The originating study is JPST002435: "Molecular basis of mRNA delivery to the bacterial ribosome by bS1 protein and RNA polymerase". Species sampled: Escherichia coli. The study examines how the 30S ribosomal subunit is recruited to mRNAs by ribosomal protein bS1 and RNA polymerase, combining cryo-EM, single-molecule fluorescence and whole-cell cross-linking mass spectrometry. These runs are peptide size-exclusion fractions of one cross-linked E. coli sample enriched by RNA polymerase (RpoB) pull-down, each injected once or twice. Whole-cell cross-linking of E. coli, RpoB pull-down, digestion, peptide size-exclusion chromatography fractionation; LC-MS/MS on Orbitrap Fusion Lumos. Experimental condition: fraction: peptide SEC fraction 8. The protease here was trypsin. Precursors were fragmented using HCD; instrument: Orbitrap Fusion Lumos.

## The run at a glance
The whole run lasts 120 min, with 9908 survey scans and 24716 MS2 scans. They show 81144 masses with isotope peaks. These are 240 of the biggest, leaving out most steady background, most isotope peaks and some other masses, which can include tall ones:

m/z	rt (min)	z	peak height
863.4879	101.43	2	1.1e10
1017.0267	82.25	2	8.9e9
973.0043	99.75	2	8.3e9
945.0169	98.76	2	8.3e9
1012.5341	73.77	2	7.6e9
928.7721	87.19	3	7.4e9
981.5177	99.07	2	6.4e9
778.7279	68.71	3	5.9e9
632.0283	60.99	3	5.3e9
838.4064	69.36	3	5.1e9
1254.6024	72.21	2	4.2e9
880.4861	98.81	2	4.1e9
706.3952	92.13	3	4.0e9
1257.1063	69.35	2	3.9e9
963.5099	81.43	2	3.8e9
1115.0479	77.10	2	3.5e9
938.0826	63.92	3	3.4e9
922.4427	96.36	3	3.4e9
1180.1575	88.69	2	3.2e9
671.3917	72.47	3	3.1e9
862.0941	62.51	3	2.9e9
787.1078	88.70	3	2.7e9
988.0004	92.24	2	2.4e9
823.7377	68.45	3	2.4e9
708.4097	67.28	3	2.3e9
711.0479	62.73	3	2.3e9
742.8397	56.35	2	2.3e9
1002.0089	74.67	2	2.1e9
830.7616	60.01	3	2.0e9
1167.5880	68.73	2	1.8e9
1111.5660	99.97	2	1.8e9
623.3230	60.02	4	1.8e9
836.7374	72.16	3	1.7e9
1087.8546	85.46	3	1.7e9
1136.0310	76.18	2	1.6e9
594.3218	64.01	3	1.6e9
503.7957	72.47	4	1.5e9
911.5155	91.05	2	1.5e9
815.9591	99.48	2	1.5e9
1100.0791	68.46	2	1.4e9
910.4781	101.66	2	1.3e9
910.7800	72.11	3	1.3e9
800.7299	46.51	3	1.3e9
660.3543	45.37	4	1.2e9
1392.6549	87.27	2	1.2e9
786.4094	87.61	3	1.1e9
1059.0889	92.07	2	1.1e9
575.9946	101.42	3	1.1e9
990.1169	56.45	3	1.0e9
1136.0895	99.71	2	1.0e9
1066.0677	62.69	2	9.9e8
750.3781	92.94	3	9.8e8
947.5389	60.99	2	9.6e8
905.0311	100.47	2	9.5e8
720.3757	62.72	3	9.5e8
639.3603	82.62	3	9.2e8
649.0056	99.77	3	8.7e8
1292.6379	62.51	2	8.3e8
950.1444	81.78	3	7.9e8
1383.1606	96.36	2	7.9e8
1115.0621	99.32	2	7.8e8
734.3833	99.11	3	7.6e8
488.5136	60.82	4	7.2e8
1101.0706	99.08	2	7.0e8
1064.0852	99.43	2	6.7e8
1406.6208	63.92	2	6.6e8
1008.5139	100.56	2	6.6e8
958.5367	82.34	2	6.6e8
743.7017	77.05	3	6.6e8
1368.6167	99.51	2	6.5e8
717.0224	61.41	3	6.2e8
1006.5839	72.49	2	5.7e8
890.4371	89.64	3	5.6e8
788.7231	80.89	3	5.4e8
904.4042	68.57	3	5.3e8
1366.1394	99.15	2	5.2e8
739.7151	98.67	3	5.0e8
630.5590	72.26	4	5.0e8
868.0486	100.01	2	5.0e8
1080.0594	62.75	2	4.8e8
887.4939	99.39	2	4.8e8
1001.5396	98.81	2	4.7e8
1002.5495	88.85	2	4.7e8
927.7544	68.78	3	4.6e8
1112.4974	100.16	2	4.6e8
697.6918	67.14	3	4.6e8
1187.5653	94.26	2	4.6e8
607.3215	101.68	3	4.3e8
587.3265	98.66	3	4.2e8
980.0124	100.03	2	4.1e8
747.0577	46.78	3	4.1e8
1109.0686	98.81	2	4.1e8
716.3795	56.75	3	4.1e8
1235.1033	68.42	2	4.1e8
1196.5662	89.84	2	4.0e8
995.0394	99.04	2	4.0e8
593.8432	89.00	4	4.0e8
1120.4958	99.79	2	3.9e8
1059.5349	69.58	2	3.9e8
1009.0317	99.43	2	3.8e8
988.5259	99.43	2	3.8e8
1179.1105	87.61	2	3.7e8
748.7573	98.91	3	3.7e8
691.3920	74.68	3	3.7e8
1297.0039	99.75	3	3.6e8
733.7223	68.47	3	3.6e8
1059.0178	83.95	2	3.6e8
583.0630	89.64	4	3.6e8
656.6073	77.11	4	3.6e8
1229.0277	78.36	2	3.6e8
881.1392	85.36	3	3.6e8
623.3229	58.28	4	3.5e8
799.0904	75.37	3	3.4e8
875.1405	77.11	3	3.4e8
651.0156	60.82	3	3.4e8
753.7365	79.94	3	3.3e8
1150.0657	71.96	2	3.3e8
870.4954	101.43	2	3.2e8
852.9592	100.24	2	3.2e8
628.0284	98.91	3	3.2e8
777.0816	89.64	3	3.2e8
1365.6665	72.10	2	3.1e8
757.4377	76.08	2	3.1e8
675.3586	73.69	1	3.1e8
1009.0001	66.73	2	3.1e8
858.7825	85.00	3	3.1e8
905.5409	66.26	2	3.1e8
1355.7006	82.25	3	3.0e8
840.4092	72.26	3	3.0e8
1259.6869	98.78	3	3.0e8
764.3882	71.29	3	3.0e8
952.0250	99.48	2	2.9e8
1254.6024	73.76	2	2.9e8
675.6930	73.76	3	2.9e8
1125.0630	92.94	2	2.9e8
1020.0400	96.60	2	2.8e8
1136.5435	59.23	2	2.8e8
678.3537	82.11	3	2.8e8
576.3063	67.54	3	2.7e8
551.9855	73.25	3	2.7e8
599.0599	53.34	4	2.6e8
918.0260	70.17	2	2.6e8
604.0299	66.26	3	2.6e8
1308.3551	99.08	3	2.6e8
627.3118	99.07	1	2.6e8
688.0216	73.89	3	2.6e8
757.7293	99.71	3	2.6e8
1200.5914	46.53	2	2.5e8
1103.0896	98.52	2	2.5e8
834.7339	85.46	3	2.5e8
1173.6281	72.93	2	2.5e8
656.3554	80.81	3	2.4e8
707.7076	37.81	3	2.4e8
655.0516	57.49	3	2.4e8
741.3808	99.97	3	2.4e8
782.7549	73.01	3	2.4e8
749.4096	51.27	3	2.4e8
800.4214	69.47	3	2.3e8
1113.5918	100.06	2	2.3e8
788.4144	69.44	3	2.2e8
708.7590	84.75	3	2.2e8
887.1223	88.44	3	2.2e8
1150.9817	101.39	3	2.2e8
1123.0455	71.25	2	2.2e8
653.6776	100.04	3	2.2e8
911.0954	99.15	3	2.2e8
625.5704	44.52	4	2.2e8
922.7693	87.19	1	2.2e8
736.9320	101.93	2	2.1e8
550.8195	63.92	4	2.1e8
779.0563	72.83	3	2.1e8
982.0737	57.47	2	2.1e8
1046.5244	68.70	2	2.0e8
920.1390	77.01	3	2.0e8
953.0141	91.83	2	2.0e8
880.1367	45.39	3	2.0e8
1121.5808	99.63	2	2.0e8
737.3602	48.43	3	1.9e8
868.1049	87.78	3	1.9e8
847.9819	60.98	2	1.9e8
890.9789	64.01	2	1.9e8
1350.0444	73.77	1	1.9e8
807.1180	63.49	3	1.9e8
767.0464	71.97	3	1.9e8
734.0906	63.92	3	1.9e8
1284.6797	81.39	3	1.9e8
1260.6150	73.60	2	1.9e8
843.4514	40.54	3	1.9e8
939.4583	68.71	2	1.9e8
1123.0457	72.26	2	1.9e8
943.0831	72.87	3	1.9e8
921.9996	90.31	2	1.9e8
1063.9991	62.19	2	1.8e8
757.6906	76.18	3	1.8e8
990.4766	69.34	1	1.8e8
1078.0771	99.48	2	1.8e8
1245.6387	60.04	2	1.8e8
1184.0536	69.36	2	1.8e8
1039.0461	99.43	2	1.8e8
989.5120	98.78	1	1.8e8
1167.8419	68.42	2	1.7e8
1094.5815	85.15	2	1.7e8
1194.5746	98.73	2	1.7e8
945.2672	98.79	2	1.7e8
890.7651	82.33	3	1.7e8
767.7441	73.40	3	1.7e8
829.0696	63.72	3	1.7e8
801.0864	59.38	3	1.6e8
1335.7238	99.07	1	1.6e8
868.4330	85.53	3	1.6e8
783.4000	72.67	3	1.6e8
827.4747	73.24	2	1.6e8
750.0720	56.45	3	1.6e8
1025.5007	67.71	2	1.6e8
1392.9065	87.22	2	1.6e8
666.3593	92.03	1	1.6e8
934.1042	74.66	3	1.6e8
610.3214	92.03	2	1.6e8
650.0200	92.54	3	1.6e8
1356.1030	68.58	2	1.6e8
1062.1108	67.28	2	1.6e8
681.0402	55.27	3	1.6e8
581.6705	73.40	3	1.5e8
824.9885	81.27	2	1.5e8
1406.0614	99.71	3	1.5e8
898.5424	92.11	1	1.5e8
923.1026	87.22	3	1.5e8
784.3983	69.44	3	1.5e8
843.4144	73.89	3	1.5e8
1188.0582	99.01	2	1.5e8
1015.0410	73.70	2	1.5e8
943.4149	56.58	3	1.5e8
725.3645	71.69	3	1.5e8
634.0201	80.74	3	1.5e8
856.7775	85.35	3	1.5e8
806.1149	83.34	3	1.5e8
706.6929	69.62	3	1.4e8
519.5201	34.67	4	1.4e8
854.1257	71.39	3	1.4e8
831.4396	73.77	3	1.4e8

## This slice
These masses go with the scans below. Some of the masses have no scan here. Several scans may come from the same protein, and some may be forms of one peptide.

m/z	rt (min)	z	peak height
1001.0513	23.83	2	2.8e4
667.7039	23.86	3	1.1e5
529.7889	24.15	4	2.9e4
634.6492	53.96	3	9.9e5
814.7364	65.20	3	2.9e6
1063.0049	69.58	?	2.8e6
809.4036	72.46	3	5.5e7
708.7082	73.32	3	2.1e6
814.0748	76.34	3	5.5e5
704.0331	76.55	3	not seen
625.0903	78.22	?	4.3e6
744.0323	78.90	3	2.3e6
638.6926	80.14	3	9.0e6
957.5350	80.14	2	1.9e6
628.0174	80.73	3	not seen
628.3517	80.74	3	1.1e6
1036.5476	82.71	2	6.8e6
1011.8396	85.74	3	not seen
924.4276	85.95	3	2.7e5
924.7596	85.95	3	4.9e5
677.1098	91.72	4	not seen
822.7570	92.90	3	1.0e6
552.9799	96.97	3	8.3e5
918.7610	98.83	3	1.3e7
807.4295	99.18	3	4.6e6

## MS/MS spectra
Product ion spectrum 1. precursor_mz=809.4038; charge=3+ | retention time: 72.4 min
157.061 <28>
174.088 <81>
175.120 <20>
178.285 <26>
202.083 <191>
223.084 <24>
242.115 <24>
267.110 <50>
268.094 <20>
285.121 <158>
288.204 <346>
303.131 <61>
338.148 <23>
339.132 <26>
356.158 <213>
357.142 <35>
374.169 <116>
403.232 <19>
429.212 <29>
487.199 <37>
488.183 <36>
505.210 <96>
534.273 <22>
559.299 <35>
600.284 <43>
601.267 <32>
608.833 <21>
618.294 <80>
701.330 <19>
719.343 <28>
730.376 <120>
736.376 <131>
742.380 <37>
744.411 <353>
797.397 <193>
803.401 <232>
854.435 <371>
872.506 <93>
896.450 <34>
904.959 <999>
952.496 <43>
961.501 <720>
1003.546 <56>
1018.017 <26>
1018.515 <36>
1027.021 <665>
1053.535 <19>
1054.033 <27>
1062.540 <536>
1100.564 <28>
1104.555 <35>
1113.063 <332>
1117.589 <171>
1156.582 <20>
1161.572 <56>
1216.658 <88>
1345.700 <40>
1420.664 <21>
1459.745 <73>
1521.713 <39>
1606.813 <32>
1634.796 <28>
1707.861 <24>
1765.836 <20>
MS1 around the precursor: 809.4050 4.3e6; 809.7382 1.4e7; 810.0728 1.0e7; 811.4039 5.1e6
Ion assignments:
175.120	y1 +R
288.204	y2 +L
403.232	y3 +D
534.273	y4 +M
744.411	y6 +PI
872.506	y7 +K
1003.546	y8 +M
1117.589	y9 +N
559.299	y9(2+)
1216.658	y10 +V
608.833	y10(2+)
1345.700	y11 +E
1459.745	y12 +N
730.376	y12(2+)
1606.813	y13 +F
1707.861	y14 +T
854.435	y14(2+)
904.959	y15(2+) +T
961.501	y16(2+) +L
1027.021	y17(2+) +M
1062.540	y18(2+) +A
1113.063	y19(2+) +T
742.380	y19(3+)
1156.582	y20(2+) +S
202.083	b2 +NS
303.131	b3 +T
374.169	b4 +A
505.210	b5 +M
618.294	b6 +L
719.343	b7 +T
1100.564	y9-NH3
896.450	y15-NH3(2+)
952.496	y16-H2O(2+)
1018.017	y17-H2O(2+)
1018.515	y17-NH3(2+)
1053.535	y18-H2O(2+)
1054.033	y18-NH3(2+)
1104.555	y19-NH3(2+)
285.121	b3-H2O
356.158	b4-H2O
357.142	b4-NH3
487.199	b5-H2O
488.183	b5-NH3
600.284	b6-H2O
601.267	b6-NH3
701.330	b7-H2O
174.088	a2
803.401	parent-H2O(3+)
Proposed peptide: NSTAMLTTFNEVNMKPIMDLR
Probability correct: 99%
Runners-up: none
Protein: Dihydrolipoyllysine-residue succinyltransferase component of 2-oxoglutarate dehydrogenase complex (sucB, P0AFG7)

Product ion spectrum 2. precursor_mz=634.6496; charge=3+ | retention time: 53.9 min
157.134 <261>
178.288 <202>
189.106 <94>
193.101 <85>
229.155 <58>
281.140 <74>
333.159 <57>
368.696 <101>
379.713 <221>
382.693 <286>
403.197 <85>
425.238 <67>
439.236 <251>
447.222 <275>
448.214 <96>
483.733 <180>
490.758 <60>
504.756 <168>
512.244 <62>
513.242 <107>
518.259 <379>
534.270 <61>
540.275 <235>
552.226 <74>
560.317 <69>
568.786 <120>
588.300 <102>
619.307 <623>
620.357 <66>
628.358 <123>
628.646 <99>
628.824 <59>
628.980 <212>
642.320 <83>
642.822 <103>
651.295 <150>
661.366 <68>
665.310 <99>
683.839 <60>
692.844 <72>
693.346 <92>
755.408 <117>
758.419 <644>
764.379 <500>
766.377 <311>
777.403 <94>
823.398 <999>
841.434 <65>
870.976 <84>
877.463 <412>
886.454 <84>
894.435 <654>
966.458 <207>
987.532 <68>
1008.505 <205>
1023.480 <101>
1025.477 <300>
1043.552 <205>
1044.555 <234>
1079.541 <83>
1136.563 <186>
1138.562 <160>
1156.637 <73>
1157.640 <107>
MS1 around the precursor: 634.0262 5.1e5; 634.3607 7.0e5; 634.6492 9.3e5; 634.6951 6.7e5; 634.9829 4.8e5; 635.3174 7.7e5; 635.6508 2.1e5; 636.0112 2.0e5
Ion assignments:
447.222	y4
518.259	y5 +A
619.307	y6 +T
766.377	y7 +F
823.398	y8 +G
894.435	y9 +A
1025.477	y10 +M
513.242	y10(2+)
1138.562	y11 +L
534.270	b5
665.310	b6 +M
333.159	b6(2+)
764.379	b7 +V
382.693	b7(2+)
877.463	b8 +L
439.236	b8(2+)
1008.505	b9 +M
504.756	b9(2+)
1079.541	b10 +A
540.275	b10(2+)
1136.563	b11 +G
568.786	b11(2+)
642.320	b12(2+) +F
692.844	b13(2+) +T
403.197	y8-H2O(2+)
683.839	b13-H2O(2+)
628.646	parent-H2O(3+)
628.980	parent-NH3(3+)
552.226	int. PADHM
651.295	int. PADHMV
642.822	b12(2+) 13C
693.346	b13(2+) 13C
Proposed peptide: IPADHMVLMAGFTAGNEK
Probability correct: 99%
Runners-up: none
Protein: Bifunctional aspartokinase/homoserine dehydrogenase 1 (thrA, P00561)

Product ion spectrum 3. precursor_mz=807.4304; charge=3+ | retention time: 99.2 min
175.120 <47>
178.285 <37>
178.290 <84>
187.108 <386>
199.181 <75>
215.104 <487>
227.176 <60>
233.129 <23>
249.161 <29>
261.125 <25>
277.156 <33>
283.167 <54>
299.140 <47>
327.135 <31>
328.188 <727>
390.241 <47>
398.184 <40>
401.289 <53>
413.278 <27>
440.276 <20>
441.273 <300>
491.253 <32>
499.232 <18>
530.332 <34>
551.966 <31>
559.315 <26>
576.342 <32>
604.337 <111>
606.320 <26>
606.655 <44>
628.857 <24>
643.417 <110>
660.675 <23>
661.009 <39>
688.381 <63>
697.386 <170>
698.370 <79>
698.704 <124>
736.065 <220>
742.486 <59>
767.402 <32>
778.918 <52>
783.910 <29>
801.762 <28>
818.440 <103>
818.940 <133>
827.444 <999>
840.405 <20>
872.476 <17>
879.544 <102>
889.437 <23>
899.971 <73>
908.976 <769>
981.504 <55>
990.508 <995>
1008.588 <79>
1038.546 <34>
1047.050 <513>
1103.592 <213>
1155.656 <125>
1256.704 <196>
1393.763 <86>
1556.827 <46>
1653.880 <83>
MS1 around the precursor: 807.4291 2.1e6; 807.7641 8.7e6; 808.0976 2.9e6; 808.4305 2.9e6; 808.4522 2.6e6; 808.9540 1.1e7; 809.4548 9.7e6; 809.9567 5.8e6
Ion assignments:
175.120	y1 +R
401.289	y3 +LL
530.332	y4 +E
643.417	y5 +L
742.486	y6 +V
879.544	y7 +H
440.276	y7(2+)
1008.588	y8 +E
1155.656	y9 +F
1256.704	y10 +T
628.857	y10(2+)
1393.763	y11 +H
697.386	y11(2+)
1556.827	y12 +Y
778.918	y12(2+)
1653.880	y13 +P
827.444	y13(2+)
908.976	y14(2+) +Y
990.508	y15(2+) +Y
1047.050	y16(2+) +L
698.370	y16(3+)
1103.592	y17(2+) +L
736.065	y17(3+)
215.104	b2 +DV
328.188	b3 +L
441.273	b4 +L
604.337	b5 +Y
767.402	b6 +Y
889.437	b14(2+)
688.381	y11-H2O(2+)
818.440	y13-H2O(2+)
899.971	y14-H2O(2+)
981.504	y15-H2O(2+)
1038.546	y16-NH3(2+)
187.108	a2
413.278	a4
576.342	a5
801.762	parent-NH3(3+)
199.181	int. LL-CO
227.176	int. LL
233.129	int. YP-CO
249.161	int. LY-CO
261.125	int. YP
277.156	int. LY
299.140	int. YY-CO
327.135	int. YY
390.241	int. LLY
398.184	int. PYH
499.232	int. PYHT
698.704	y16(3+) 13C
818.940	y13-H2O(2+) 13C
Proposed peptide: DVLLYYPYHTFEHVLELLR
Probability correct: 99%
Runners-up: none
Protein: Polyphosphate kinase (ppk, P0A7B2)

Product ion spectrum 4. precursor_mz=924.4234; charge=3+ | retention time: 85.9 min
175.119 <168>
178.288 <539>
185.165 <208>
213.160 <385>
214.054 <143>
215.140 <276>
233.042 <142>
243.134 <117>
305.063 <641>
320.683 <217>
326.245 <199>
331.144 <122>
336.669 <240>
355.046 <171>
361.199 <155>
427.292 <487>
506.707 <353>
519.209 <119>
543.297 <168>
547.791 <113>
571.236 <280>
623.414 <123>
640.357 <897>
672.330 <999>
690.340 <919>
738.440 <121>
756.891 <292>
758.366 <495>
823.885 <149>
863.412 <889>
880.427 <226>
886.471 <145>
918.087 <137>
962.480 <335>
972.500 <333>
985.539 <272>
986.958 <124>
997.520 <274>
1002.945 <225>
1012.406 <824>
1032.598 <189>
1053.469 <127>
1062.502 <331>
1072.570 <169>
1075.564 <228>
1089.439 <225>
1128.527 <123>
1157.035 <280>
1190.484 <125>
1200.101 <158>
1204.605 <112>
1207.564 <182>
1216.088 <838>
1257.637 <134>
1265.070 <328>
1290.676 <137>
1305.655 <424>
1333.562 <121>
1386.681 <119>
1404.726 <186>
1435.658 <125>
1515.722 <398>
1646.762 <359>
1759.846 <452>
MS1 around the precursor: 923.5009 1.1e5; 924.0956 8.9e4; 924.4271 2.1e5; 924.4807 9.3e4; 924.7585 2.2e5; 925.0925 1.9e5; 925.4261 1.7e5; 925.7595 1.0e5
Ion assignments:
175.119	y1 +R
985.539	y7
1072.570	y8 +S
1128.527	y18(2+)
1157.035	y19(2+) +G
1207.564	y20(2+) +T
1265.070	y21(2+) +D
243.134	b2 +LE
215.140	a2
Proposed peptide: LEDTGMGEQM[Oxidation]Q[Deamidated]EYAVSQVLHWFR
Probability correct: 30%
Runners-up: LEDTGMGEQ[Deamidated]M[Oxidation]QEYAVSQVLHWFR, 25%; LEDTGM[Oxidation]GEQ[Deamidated]MQEYAVSQVLHWFR, 15%
These differ only in where the modification sits.
Protein: Glyoxylate/hydroxypyruvate reductase A (ghrA, Q8X9K1), if the peptide is right

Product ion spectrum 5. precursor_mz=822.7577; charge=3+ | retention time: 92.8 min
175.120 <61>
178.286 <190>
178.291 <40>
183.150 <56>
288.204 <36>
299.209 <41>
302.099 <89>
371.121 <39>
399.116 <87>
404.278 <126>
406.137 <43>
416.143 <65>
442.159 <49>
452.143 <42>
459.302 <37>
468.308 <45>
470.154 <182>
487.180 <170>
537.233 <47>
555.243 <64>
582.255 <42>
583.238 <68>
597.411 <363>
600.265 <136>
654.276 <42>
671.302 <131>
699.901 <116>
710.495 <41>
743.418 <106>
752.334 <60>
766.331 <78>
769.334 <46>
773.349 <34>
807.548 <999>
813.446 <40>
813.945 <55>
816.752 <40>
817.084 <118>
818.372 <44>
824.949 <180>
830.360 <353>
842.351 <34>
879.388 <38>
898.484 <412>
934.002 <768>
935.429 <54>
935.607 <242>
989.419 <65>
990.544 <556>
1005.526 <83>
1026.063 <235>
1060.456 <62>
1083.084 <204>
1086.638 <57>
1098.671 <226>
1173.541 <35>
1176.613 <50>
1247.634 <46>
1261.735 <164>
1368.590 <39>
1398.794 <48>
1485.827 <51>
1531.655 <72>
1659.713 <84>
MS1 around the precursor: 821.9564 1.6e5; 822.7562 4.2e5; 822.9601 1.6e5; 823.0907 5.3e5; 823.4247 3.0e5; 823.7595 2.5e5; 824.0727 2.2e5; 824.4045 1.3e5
Ion assignments:
175.120	y1 +R
288.204	y2 +L
597.411	y5 +PLV
299.209	y5(2+)
710.495	y6 +L
807.548	y7 +P
404.278	y7(2+)
935.607	y8 +Q
468.308	y8(2+)
1098.671	y9 +Y
1261.735	y10 +Y
1398.794	y11 +H
699.901	y11(2+)
1485.827	y12 +S
743.418	y12(2+)
824.949	y13(2+) +Y
898.484	y14(2+) +F
934.002	y15(2+) +A
990.544	y16(2+) +L
1026.063	y17(2+) +A
1083.084	y18(2+) +N
302.099	b3 +N[Deamidated]GE
416.143	b4 +N
487.180	b5 +A
600.265	b6 +L
671.302	b7 +A
818.372	b8 +F
1368.590	b12
1531.655	b13 +Y
766.331	b13(2+)
1659.713	b14 +Q
830.360	b14(2+)
935.429	b16(2+) +PL
399.116	b4-NH3
470.154	b5-NH3
582.255	b6-H2O
583.238	b6-NH3
654.276	b7-NH3
816.752	parent-H2O(3+)
817.084	parent-NH3(3+)
Proposed peptide: N[Deamidated]GENALAFYSHYYQPLPLVLR
Probability correct: 95%
Runners-up: none
Protein: Bifunctional aspartokinase/homoserine dehydrogenase 1 (thrA, P00561)

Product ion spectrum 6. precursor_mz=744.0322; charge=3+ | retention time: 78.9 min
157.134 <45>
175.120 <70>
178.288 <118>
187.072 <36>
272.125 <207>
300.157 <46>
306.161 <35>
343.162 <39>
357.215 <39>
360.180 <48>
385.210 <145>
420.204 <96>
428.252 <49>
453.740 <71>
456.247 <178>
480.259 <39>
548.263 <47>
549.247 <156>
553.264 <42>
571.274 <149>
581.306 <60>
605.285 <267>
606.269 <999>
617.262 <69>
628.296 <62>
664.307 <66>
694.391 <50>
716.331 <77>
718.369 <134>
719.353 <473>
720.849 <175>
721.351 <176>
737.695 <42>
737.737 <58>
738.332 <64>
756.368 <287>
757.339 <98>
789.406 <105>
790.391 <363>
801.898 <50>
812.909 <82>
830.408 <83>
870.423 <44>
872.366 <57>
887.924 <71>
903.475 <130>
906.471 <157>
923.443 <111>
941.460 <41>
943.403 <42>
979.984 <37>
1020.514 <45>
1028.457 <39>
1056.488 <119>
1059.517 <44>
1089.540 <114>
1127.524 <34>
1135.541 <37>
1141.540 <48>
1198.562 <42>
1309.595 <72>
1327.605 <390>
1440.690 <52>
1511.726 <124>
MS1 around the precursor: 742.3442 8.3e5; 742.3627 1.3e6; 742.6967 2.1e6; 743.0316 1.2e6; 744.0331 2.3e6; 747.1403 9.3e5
Ion assignments: no assignments
Proposed peptide: unassigned
Part of the spectrum fits: GDVLADGPSTDLGELALGQNMR/3 at m/z 743.70, with y1 175.120, b3 272.125, y2 306.161, b4 385.210, y3 420.204, b5 456.247, y4 548.263, b6 571.274, y5 605.285, b7 628.296, y6 718.369, y7 789.406, b11 1028.457, b12 1141.540, b13 1198.562, b14 1327.605, b15 1440.690, b16 1511.726

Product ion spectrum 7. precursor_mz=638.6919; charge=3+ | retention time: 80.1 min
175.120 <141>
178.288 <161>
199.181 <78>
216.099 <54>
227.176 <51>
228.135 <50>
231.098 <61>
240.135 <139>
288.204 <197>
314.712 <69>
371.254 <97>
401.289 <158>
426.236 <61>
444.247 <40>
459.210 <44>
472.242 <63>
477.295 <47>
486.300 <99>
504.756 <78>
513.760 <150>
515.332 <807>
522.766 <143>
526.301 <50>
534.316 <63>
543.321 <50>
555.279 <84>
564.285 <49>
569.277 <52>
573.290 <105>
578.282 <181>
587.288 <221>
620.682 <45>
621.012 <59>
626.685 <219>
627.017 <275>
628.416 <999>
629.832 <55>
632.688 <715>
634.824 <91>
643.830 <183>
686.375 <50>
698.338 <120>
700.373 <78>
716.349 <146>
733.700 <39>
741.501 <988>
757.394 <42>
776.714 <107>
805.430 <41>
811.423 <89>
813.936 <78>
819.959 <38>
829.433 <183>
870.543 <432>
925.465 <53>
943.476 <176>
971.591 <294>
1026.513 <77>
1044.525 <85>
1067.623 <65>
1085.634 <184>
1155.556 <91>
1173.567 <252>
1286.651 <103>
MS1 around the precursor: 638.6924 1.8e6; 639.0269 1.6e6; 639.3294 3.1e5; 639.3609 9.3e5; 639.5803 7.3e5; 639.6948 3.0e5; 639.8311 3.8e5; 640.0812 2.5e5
Ion assignments:
175.120	y1 +R
288.204	y2 +L
401.289	y3 +L
515.332	y4 +N
628.416	y5 +L
314.712	y5(2+)
741.501	y6 +L
371.254	y6(2+)
870.543	y7 +E
971.591	y8 +T
486.300	y8(2+)
1085.634	y9 +N
543.321	y9(2+)
444.247	b4
573.290	b5 +E
716.349	b6 +E[Methyl]
829.433	b7 +L
943.476	b8 +N
472.242	b8(2+)
1044.525	b9 +T
522.766	b9(2+)
1173.567	b10 +E
587.288	b10(2+)
1286.651	b11 +L
643.830	b11(2+)
700.373	b12(2+) +L
757.394	b13(2+) +N
813.936	b14(2+) +L
477.295	y8-H2O(2+)
1067.623	y9-H2O
534.316	y9-H2O(2+)
819.959	y14-H2O(2+)
240.135	b2-H2O
426.236	b4-H2O
555.279	b5-H2O
698.338	b6-H2O
811.423	b7-H2O
925.465	b8-H2O
1026.513	b9-H2O
513.760	b9-H2O(2+)
1155.556	b10-H2O
578.282	b10-H2O(2+)
634.824	b11-H2O(2+)
805.430	b14-NH3(2+)
632.688	parent-H2O(3+)
199.181	int. LL-CO
216.099	int. NT
227.176	int. LL
228.135	int. LN
231.098	int. TE
459.210	int. SVEE[Methyl]
Proposed peptide: EKSVEE[Methyl]LNTELLNLLR
Probability correct: 90%
Runners-up: none
Protein: Large ribosomal subunit protein uL29 (rpmC, P0A7M8)

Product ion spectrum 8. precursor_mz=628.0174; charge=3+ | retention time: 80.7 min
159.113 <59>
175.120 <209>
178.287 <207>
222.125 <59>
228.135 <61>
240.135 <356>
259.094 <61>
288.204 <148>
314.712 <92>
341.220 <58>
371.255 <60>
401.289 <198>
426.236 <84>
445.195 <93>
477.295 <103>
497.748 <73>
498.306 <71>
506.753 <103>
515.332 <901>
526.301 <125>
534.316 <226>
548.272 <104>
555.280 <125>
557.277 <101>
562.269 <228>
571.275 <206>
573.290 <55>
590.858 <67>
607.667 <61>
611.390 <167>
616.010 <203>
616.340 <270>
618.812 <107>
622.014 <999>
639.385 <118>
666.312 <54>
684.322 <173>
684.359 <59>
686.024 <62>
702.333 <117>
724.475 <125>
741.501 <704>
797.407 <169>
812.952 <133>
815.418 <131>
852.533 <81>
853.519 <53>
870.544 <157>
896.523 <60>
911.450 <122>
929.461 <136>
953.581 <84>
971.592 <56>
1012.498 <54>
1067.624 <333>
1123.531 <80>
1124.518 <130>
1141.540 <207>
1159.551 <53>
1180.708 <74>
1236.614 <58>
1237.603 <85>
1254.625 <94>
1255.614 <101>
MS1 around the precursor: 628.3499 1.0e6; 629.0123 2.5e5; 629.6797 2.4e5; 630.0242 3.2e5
Compared with scan 7, the neutral mass is about 32.02 Da lighter. The peaks in common include that scan's y1, y2, y3, y4, y5(2+), y6, y6(2+) and y7. Moved by the same mass, divided by the ion's charge: that scan's b9 to 1012.498, b9(2+) to 506.753, b10 to 1141.540, b10(2+) to 571.275, b11 to 1254.625.
Ion assignments:
175.120	y1 +R
288.204	y2 +L
401.289	y3 +L
515.332	y4 +N
314.712	y5(2+) +L
741.501	y6 +L
371.255	y6(2+)
870.544	y7 +E
953.581	y8 +T[Dehydrated]
477.295	y8(2+)
1067.624	y9 +N
534.316	y9(2+)
1180.708	y10 +L
590.858	y10(2+)
812.952	y14(2+)
573.290	b5
702.333	b6 +E
815.418	b7 +L
929.461	b8 +N
1012.498	b9 +T[Dehydrated]
506.753	b9(2+)
1141.540	b10 +E
571.275	b10(2+)
1254.625	b11 +L
684.359	b12(2+) +L
498.306	y4-NH3
611.390	y5-NH3
724.475	y6-NH3
852.533	y7-H2O
853.519	y7-NH3
240.135	b2-H2O
426.236	b4-H2O
555.280	b5-H2O
684.322	b6-H2O
797.407	b7-H2O
911.450	b8-H2O
497.748	b9-H2O(2+)
1123.531	b10-H2O
1124.518	b10-NH3
562.269	b10-H2O(2+)
1236.614	b11-H2O
1237.603	b11-NH3
618.812	b11-H2O(2+)
622.014	parent-H2O(3+)
228.135	int. LN
259.094	int. EE
341.220	int. LLN
445.195	int. SVEE
Proposed peptide: EKSVEELNT[Dehydrated]ELLNLLR
Probability correct: 90%
Runners-up: none
Protein: Large ribosomal subunit protein uL29 (rpmC, P0A7M8)

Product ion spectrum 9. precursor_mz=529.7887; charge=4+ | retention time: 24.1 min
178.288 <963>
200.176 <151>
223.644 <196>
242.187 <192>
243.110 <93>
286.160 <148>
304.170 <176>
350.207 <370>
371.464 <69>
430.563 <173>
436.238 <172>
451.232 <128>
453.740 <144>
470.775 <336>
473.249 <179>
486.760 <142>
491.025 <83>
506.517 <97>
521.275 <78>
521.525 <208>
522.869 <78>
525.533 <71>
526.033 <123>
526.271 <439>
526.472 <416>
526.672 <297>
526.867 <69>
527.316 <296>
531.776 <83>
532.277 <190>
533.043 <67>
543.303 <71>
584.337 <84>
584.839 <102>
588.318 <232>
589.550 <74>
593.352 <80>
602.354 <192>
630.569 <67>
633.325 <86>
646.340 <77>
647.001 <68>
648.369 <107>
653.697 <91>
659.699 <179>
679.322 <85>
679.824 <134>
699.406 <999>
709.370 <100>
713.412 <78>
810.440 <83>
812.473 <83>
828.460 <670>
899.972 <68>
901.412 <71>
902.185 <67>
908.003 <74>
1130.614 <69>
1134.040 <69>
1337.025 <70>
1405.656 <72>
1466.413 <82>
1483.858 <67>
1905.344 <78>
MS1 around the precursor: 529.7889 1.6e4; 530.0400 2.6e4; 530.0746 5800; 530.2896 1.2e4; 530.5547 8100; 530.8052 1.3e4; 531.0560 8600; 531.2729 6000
Ion assignments: no assignments
Proposed peptide: no peptide assigned

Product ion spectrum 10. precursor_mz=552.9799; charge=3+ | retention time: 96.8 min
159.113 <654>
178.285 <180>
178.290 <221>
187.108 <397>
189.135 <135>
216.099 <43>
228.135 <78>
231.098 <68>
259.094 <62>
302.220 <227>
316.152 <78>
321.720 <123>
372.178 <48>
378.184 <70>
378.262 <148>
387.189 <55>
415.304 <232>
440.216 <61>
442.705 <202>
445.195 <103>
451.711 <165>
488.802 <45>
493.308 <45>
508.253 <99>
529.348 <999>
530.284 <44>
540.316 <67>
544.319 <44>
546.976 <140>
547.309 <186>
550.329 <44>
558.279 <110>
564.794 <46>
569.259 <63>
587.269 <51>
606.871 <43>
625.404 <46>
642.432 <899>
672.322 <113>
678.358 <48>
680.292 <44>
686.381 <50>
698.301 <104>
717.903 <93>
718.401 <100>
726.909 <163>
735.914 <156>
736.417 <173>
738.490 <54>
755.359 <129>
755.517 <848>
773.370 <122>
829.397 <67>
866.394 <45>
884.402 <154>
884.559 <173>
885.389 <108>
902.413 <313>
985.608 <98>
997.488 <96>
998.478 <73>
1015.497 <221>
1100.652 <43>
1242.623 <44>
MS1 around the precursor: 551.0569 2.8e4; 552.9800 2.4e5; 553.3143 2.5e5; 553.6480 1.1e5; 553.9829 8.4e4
Ion assignments:
189.135	y1 +R[Methyl]
302.220	y2 +L
415.304	y3 +L
529.348	y4 +N
642.432	y5 +L
321.720	y5(2+)
755.517	y6 +L
378.262	y6(2+)
884.559	y7 +E
985.608	y8 +T
493.308	y8(2+)
550.329	y9(2+) +N
606.871	y10(2+) +L
735.914	y12(2+) +EE
187.108	b2 +SV
316.152	b3 +E
445.195	b4 +E
558.279	b5 +L
672.322	b6 +N
773.370	b7 +T
902.413	b8 +E
1015.497	b9 +L
1242.623	b11 +LN
625.404	y5-NH3
738.490	y6-NH3
726.909	y12-H2O(2+)
755.359	b7-H2O
884.402	b8-H2O
885.389	b8-NH3
997.488	b9-H2O
998.478	b9-NH3
159.113	a2
530.284	a5
546.976	parent-H2O(3+)
547.309	parent-NH3(3+)
216.099	int. NT
228.135	int. LN
231.098	int. TE
259.094	int. EE
372.178	int. EEL
736.417	y12(2+) 13C
Proposed peptide: SVEELNTELLNLLR[Methyl]
Probability correct: 90%
Runners-up: none
Protein: Large ribosomal subunit protein uL29 (rpmC, P0A7M8)

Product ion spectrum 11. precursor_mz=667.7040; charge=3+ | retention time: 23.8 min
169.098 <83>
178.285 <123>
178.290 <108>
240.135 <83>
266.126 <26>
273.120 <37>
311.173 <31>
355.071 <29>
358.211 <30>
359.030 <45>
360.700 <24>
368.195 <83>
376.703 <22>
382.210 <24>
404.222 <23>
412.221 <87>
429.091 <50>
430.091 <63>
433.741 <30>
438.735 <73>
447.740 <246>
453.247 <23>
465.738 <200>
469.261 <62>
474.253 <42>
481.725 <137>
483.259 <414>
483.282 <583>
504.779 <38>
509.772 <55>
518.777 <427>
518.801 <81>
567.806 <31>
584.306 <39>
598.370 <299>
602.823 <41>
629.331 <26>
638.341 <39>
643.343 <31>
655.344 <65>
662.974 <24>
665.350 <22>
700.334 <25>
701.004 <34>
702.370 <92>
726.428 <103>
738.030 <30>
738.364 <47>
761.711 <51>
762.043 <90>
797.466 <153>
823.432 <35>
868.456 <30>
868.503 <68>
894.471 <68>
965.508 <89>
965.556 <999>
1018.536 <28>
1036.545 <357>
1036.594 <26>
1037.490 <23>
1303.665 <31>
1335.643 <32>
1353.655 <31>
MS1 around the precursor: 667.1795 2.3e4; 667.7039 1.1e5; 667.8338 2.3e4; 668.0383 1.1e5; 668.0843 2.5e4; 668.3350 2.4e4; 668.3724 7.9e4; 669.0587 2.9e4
Ion assignments:
598.370	y6
726.428	y7 +Q
797.466	y8 +A
868.503	y9 +A
965.556	y10 +P
483.282	y10(2+)
1036.594	y11 +A
518.801	y11(2+)
169.098	b2 +AP
240.135	b3 +A
584.306	b6 +KES
655.344	b7 +A
376.703	b8(2+) +P
823.432	b9 +A
412.221	b9(2+)
894.471	b10 +A
447.740	b10(2+)
965.508	b11 +A
483.259	b11(2+)
1036.545	b12 +A
518.777	b12(2+)
602.823	b14(2+) +PA
638.341	b15(2+) +A
702.370	b16(2+) +Q
438.735	b10-H2O(2+)
474.253	b11-H2O(2+)
1018.536	b12-H2O
509.772	b12-H2O(2+)
629.331	b15-H2O(2+)
311.173	int. APAA
368.195	int. PAAQ
382.210	int. PAAAA
Proposed peptide: APAKESAPAAAAPAAQPALAAR
Probability correct: 99%
Runners-up: none
Protein: Dihydrolipoyllysine-residue succinyltransferase component of 2-oxoglutarate dehydrogenase complex (sucB, P0AFG7)

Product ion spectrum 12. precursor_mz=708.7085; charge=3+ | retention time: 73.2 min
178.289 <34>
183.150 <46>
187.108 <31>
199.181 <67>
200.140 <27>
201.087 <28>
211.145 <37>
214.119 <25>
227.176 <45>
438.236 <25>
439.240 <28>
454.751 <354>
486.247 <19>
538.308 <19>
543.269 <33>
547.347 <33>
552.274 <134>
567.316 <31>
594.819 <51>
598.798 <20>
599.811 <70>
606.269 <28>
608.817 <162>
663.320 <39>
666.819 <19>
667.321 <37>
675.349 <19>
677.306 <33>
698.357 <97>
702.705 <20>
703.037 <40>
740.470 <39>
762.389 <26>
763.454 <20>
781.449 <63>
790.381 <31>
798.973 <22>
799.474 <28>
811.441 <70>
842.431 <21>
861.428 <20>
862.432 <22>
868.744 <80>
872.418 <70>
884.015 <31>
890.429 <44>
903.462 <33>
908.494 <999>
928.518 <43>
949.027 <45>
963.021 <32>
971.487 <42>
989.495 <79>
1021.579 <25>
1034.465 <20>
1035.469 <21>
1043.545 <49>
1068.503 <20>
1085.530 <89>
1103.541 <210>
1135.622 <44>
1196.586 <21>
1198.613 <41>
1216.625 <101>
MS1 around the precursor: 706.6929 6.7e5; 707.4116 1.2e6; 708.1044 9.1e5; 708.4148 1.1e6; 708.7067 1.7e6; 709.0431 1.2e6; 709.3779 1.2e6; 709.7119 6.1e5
Ion assignments:
547.347	y5
781.449	y7 +AY
928.518	y8 +F
1043.545	y9 +D
227.176	b2 +LL
1196.586	b10
598.798	b10(2+)
989.495	b17(2+)
199.181	a2
702.705	parent-H2O(3+)
703.037	parent-H2O(3+) 13C
Proposed peptide: LLKE[Methyl]EGYSFDFAYTSVLK
Probability correct: 20%
Runners-up: LLKEE[Methyl]GYSFDFAYTSVLK, 20%
These differ only in where the modification sits.
Protein: 2,3-bisphosphoglycerate-dependent phosphoglycerate mutase (gpmA, P62709), if the peptide is right

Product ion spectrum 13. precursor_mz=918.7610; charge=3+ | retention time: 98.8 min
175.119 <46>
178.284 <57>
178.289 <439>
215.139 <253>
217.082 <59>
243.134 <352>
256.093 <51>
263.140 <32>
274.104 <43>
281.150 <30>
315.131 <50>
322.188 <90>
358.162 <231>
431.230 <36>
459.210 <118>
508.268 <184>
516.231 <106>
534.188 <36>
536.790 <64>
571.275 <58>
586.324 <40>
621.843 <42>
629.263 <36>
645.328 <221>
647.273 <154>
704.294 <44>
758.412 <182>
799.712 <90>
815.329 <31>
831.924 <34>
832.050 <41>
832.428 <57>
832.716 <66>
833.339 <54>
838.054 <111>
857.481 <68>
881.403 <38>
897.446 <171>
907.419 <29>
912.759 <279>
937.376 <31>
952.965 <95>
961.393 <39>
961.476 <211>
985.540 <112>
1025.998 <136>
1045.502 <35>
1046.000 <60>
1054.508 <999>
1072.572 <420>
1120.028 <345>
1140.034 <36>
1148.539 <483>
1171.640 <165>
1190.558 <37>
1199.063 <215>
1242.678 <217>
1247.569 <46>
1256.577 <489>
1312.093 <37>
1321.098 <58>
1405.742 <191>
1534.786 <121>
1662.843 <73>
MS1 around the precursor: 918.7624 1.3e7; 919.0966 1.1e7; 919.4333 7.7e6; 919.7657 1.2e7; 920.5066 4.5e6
Ion assignments:
175.119	y1 +R
322.188	y2 +F
508.268	y3 +W
645.328	y4 +H
758.412	y5 +L
857.481	y6 +V
985.540	y7 +Q
1072.572	y8 +S
536.790	y8(2+)
1171.640	y9 +V
586.324	y9(2+)
1242.678	y10 +A
621.843	y10(2+)
1405.742	y11 +Y
1534.786	y12 +E
1662.843	y13 +Q
831.924	y13(2+)
897.446	y14(2+) +M
961.476	y15(2+) +Q
1025.998	y16(2+) +E
1054.508	y17(2+) +G
1120.028	y18(2+) +M
1148.539	y19(2+) +G
1199.063	y20(2+) +T
799.712	y20(3+)
1256.577	y21(2+) +D
838.054	y21(3+)
1321.098	y22(2+) +E
243.134	b2 +LE
358.162	b3 +D
459.210	b4 +T
516.231	b5 +G
647.273	b6 +M
704.294	b7 +G
833.339	b8 +E
961.393	b9 +Q
952.965	y15-NH3(2+)
1045.502	y17-H2O(2+)
1046.000	y17-NH3(2+)
1140.034	y19-NH3(2+)
1190.558	y20-NH3(2+)
1247.569	y21-H2O(2+)
1312.093	y22-H2O(2+)
629.263	b6-H2O
815.329	b8-H2O
215.139	a2
912.759	parent-H2O(3+)
217.082	int. DT
256.093	int. DTG-H2O
274.104	int. DTG
315.131	int. GEQ
832.428	y13(2+) 13C
Proposed peptide: LEDTGMGEQMQEYAVSQVLHWFR
Probability correct: 99%
Runners-up: none
Protein: Glyoxylate/hydroxypyruvate reductase A (ghrA, Q8X9K1)

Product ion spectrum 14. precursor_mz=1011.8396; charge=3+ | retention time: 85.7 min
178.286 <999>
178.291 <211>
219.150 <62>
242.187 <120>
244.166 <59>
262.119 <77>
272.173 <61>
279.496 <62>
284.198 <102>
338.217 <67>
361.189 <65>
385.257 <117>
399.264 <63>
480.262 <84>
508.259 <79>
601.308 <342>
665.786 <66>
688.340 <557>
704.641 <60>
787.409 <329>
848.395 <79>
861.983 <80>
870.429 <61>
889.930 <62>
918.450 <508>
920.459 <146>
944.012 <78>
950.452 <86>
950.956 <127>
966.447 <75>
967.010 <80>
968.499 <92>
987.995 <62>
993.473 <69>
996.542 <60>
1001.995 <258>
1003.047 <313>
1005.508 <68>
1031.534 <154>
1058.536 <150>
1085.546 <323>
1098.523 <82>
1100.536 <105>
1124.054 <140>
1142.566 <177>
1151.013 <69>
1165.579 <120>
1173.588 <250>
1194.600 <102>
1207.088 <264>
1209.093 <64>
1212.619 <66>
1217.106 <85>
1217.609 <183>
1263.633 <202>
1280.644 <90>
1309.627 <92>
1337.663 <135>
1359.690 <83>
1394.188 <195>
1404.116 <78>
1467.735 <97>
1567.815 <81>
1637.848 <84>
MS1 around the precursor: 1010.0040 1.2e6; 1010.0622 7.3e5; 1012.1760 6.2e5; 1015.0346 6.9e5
Ion assignments:
601.308	y5
688.340	y6 +S
787.409	y7 +V
918.450	y8 +M
1031.534	y9 +L
1194.600	y10 +Y
1309.627	y11 +D
1085.546	y18(2+)
1142.566	y19(2+) +N
1207.088	y20(2+) +E
1263.633	y21(2+) +I
1394.188	y23(2+) +NF
1467.735	y24(2+) +F
361.189	b3 +VFN
508.259	b4 +F
1280.644	b10
920.459	b15(2+)
1001.995	b16(2+) +Y
1058.536	b17(2+) +L
1124.054	b18(2+) +M
1173.588	b19(2+) +V
1217.106	b20(2+) +S
1359.690	b11-H2O
993.473	b16-NH3(2+)
219.150	a2
480.262	a4
262.119	int. FN
1217.609	b20(2+) 13C
Proposed peptide: VFNFIENPYRPVTFDYLMVSPQNSR
Probability correct: 99%
Runners-up: none
Protein: Polyphosphate kinase (ppk, P0A7B2)

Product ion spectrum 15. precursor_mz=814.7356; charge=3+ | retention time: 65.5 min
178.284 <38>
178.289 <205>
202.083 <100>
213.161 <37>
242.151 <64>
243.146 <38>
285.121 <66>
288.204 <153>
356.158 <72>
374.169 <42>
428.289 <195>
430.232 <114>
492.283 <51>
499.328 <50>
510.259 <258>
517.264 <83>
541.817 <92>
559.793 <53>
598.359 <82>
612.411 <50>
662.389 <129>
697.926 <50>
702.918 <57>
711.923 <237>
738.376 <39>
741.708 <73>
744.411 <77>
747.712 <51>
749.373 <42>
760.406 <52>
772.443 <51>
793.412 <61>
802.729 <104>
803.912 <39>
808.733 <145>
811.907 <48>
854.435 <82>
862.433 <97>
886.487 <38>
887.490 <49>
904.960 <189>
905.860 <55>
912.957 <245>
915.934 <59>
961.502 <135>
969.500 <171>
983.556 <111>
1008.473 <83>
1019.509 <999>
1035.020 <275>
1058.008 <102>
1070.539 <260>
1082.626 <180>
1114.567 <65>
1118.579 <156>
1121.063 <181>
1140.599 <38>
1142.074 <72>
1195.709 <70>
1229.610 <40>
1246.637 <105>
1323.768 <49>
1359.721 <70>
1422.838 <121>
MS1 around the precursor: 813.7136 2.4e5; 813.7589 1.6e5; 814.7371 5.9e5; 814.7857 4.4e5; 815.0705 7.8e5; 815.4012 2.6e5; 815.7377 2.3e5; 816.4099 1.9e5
Against scan 1, this peptide measures about 16.00 Da heavier. The peaks in common include that scan's b2, b4, y2 and y6. Shifted by that mass, divided by the ion's charge: that scan's y12(2+) to 738.376, y14(2+) to 862.433, y15(2+) to 912.957, y16(2+) to 969.500, y17(2+) to 1035.020.
Ion assignments:
288.204	y2 +LR
744.411	y6
738.376	y12(2+)
811.907	y13(2+) +F
862.433	y14(2+) +T
912.957	y15(2+) +T
969.500	y16(2+) +L
1035.020	y17(2+) +M
1070.539	y18(2+) +A
1121.063	y19(2+) +T
747.712	y19(3+)
202.083	b2 +NS
374.169	b4 +TA
285.121	b3-H2O
356.158	b4-H2O
808.733	parent-H2O(3+)
Proposed peptide: NSTAMLTTFNEVNM[Oxidation]KPIMDLR
Probability correct: 80%
Runners-up: NSTAMLTTFNEVNMKPIM[Oxidation]DLR, 20%
These differ only in where the modification sits.
Protein: Dihydrolipoyllysine-residue succinyltransferase component of 2-oxoglutarate dehydrogenase complex (sucB, P0AFG7)
Another precursor seems to contribute: NKPATLSTGLVIQVPEYLSPGEK/3 at m/z 814.45, with b2 243.146, y4 430.232, y5 517.264, y7 793.412, b10 983.556, y9 1019.509, b11 1082.626, y10 1118.579, b12 1195.709, y11 1246.637, b13 1323.768, y12 1359.721, b14 1422.838

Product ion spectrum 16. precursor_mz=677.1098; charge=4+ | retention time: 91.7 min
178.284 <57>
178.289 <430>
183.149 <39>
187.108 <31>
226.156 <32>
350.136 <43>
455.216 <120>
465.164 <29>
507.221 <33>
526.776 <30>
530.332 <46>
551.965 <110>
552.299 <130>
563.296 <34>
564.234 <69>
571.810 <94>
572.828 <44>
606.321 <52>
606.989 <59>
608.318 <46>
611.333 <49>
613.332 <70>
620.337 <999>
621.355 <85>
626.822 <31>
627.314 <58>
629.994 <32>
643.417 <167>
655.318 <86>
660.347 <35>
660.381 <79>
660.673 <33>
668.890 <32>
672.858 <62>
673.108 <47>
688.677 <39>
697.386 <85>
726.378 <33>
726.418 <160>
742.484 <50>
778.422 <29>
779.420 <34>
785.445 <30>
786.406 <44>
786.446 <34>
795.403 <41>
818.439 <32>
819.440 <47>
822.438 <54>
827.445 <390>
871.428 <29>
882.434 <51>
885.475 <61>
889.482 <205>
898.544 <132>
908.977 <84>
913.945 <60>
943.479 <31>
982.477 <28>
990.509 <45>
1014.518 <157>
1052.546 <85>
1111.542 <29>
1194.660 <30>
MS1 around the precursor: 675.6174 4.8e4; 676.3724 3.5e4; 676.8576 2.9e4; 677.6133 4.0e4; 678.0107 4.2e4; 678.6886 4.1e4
Compared with scan 3, this peptide measures about 285.14 Da heavier. Recurring here: that scan's y4, y5, y6, y11(2+), y13(2+), y14(2+) and y15(2+). Moved by the same mass: scan 3's b3 to 613.332 (b5 here), b4 to 726.418 (b6 here), b5 to 889.482 (b7 here), b6 to 1052.546 (b8 here).
Ion assignments:
530.332	y4
643.417	y5 +L
742.484	y6 +V
697.386	y11(2+)
827.445	y13(2+) +PY
551.965	y13(3+)
908.977	y14(2+) +Y
606.321	y14(3+)
990.509	y15(2+) +Y
660.673	y15(3+)
613.332	b5
726.418	b6 +L
889.482	b7 +Y
1052.546	b8 +Y
526.776	b8(2+)
913.945	b14(2+)
982.477	b15(2+) +H
655.318	b15(3+)
620.337	y10-NH3(2+)
818.439	y13-H2O(2+)
672.858	parent-NH3(4+)
552.299	y13(3+) 13C
673.108	parent-NH3(4+) 13C
Proposed peptide: ERDVLLYYPYHTFEHVLELLR
Probability correct: 90%
Runners-up: none
Protein: Polyphosphate kinase (ppk, P0A7B2)

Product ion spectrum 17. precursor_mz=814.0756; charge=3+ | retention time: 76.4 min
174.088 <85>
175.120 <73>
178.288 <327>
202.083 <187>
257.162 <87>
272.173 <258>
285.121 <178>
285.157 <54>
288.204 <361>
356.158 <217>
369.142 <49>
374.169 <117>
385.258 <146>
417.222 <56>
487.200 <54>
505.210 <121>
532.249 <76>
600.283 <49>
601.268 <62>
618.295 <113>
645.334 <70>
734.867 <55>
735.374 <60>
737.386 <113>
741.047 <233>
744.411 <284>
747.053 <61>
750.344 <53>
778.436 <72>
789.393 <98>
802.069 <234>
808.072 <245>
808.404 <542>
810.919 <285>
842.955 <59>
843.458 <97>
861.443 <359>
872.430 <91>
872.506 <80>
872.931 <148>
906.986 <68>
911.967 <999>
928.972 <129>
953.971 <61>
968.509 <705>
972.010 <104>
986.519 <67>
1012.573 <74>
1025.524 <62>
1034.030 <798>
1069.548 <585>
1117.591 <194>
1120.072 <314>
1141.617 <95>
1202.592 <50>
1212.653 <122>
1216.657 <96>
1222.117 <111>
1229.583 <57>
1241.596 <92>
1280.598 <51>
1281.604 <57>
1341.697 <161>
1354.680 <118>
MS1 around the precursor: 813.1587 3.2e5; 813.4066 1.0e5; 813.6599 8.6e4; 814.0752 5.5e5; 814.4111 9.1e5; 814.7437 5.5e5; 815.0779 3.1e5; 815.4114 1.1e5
Relative to scan 1, the neutral mass is about 14.02 Da heavier. The peaks in common include scan 1's b5, b6, y1, y2, y6, y7, y9 and y10. Shifted by that mass, divided by the ion's charge: that scan's y12(2+) to 737.386, y14(2+) to 861.443, y15(2+) to 911.967, y16(2+) to 968.509, y17(2+) to 1034.030.
Ion assignments:
175.120	y1 +R
288.204	y2 +L
744.411	y6
872.506	y7 +K
1117.591	y9 +NM
1216.657	y10 +V
737.386	y12(2+) +NE[Methyl]
810.919	y13(2+) +F
861.443	y14(2+) +T
911.967	y15(2+) +T
968.509	y16(2+) +L
1034.030	y17(2+) +M
1069.548	y18(2+) +A
1120.072	y19(2+) +T
747.053	y19(3+)
202.083	b2 +NS
374.169	b4 +TA
505.210	b5 +M
618.295	b6 +L
953.971	b17(2+)
986.519	y8-NH3
1341.697	y11-H2O
1025.524	y17-NH3(2+)
285.121	b3-H2O
356.158	b4-H2O
487.200	b5-H2O
600.283	b6-H2O
601.268	b6-NH3
174.088	a2
808.072	parent-H2O(3+)
808.404	parent-NH3(3+)
417.222	int. TAML
Proposed peptide: NSTAMLTTFNE[Methyl]VNMKPIMDLR
Probability correct: 90%
Runners-up: none
Protein: Dihydrolipoyllysine-residue succinyltransferase component of 2-oxoglutarate dehydrogenase complex (sucB, P0AFG7)

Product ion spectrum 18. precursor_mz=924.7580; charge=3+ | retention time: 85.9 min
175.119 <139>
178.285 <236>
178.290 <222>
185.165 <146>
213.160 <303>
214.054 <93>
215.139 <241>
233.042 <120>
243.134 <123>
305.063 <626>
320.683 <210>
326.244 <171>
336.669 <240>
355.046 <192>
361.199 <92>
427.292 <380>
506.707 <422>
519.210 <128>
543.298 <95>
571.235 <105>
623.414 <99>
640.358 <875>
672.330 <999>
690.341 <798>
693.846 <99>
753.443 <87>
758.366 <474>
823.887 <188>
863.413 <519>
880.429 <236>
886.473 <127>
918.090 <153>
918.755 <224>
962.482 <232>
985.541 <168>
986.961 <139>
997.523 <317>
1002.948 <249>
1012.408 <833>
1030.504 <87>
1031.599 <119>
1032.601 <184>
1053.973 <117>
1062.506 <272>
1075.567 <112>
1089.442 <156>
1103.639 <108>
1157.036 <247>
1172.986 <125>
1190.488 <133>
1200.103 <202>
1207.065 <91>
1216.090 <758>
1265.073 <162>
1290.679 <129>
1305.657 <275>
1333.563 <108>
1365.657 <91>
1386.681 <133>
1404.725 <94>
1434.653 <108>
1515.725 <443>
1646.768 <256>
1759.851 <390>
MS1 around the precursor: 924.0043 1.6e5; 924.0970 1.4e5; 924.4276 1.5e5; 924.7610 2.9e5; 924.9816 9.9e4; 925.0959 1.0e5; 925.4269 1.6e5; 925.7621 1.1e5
Ion assignments:
175.119	y1 +R
985.541	y7
1157.036	y19(2+)
1265.073	y21(2+) +DT
243.134	b2 +LE
215.139	a2
918.755	parent-NH3(3+)
Proposed peptide: LEDTGMGEQM[Oxidation]Q[Deamidated]EYAVSQVLHWFR at M+1
Probability correct: 15%
Runners-up: LEDTGMGEQ[Deamidated]M[Oxidation]QEYAVSQVLHWFR at M+1, 15%; LEDTGMGEQM[Oxidation]QEYAVSQVLHWFR at M+2, 10%
The extra dalton could be deamidation or an isotope peak.
Protein: Glyoxylate/hydroxypyruvate reductase A (ghrA, Q8X9K1), if the peptide is right

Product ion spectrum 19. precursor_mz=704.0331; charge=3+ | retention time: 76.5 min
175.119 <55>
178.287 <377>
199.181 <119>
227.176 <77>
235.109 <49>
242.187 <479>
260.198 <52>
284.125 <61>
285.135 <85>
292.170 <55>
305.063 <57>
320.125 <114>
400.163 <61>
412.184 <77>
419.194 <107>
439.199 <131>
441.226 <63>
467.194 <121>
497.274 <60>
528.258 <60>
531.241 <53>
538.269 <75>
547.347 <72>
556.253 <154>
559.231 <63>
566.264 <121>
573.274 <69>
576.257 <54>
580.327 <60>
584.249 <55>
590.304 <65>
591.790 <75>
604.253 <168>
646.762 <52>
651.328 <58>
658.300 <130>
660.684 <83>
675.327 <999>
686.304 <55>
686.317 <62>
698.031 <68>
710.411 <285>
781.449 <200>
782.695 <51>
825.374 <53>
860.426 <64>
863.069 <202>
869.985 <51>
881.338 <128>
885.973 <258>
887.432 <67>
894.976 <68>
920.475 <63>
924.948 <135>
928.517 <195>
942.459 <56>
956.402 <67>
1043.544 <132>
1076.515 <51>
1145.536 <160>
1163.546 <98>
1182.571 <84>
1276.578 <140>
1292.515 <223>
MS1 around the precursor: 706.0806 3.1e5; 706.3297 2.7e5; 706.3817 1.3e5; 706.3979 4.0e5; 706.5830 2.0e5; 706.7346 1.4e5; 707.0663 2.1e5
Ion assignments:
260.198	y2 +LK
547.347	y5 +TSV
710.411	y6 +Y
781.449	y7 +A
928.517	y8 +F
1043.544	y9 +D
942.459	y16(2+)
227.176	b2 +LL
920.475	b8
1182.571	b10 +FD
591.790	b10(2+)
242.187	y2-H2O
199.181	a2
698.031	parent-H2O(3+)
Proposed peptide: LLKEEGYSFDFAYTSVLK
Probability correct: 90%
Runners-up: none
Protein: 2,3-bisphosphoglycerate-dependent phosphoglycerate mutase (gpmA, P62709)

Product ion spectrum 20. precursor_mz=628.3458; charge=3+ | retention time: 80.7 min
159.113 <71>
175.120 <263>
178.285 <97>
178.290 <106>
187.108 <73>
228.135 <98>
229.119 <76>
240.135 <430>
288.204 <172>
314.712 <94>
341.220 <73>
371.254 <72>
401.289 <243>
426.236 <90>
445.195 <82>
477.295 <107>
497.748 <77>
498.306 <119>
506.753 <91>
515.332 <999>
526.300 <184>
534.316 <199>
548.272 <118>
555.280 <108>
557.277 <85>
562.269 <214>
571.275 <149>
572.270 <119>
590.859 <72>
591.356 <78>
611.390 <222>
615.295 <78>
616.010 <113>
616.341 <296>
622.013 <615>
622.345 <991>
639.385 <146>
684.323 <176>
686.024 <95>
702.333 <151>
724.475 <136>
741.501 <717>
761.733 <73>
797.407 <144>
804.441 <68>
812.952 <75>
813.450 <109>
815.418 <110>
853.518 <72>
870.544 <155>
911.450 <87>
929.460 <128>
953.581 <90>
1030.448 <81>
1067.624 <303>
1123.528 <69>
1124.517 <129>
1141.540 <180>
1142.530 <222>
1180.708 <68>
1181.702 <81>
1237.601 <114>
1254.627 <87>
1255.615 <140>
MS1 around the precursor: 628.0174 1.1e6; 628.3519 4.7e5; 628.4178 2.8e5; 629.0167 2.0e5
Ion assignments: no assignments
Proposed peptide: unassigned

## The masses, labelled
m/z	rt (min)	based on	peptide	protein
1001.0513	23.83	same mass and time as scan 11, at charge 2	APAKESAPAAAAPAAQPALAAR	sucB
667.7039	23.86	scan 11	APAKESAPAAAAPAAQPALAAR	sucB
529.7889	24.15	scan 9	unassigned	-
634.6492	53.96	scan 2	IPADHMVLMAGFTAGNEK	thrA
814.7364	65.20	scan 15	NSTAMLTTFNEVNM[Oxidation]KPIMDLR (site uncertain)	sucB
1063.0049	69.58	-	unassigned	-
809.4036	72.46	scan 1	NSTAMLTTFNEVNMKPIMDLR	sucB
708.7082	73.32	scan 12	LLKE[Methyl]EGYSFDFAYTSVLK (only a guess)	gpmA, if the peptide is right
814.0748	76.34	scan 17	NSTAMLTTFNE[Methyl]VNMKPIMDLR	sucB
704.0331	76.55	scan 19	LLKEEGYSFDFAYTSVLK	gpmA
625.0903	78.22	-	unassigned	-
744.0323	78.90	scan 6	unassigned	-
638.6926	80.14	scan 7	EKSVEE[Methyl]LNTELLNLLR	rpmC
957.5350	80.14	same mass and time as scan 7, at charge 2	EKSVEE[Methyl]LNTELLNLLR	rpmC
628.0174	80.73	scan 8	EKSVEELNT[Dehydrated]ELLNLLR	rpmC
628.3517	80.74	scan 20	unassigned	-
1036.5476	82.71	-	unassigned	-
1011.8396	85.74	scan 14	VFNFIENPYRPVTFDYLMVSPQNSR	ppk
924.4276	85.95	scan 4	LEDTGMGEQM[Oxidation]Q[Deamidated]EYAVSQVLHWFR (only a guess)	ghrA, if the peptide is right
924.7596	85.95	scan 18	LEDTGMGEQM[Oxidation]Q[Deamidated]EYAVSQVLHWFR at M+1 (only a guess)	ghrA, if the peptide is right
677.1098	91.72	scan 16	ERDVLLYYPYHTFEHVLELLR	ppk
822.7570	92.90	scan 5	N[Deamidated]GENALAFYSHYYQPLPLVLR	thrA
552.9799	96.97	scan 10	SVEELNTELLNLLR[Methyl]	rpmC
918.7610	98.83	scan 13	LEDTGMGEQMQEYAVSQVLHWFR	ghrA
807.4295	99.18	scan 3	DVLLYYPYHTFEHVLELLR	ppk

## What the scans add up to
- Scans 1, 11, 15 and 17: 2 peptides of Dihydrolipoyllysine-residue succinyltransferase component of 2-oxoglutarate dehydrogenase complex (sucB, P0AFG7). These scans cover residues 153-174 and 197-217 of its 405 residues.
- Scans 2 and 5: 2 peptides of Bifunctional aspartokinase/homoserine dehydrogenase 1 (thrA, P00561). These scans cover residues 179-196 and 773-793 of its 820 residues.
- Scans 3, 14 and 16: 3 peptides of Polyphosphate kinase (ppk, P0A7B2). These scans cover residues 338-358 and 487-511 of its 688 residues.
- Scans 7, 8 and 10: 2 peptides of Large ribosomal subunit protein uL29 (rpmC, P0A7M8). These scans cover residues 8-23 of its 63 residues.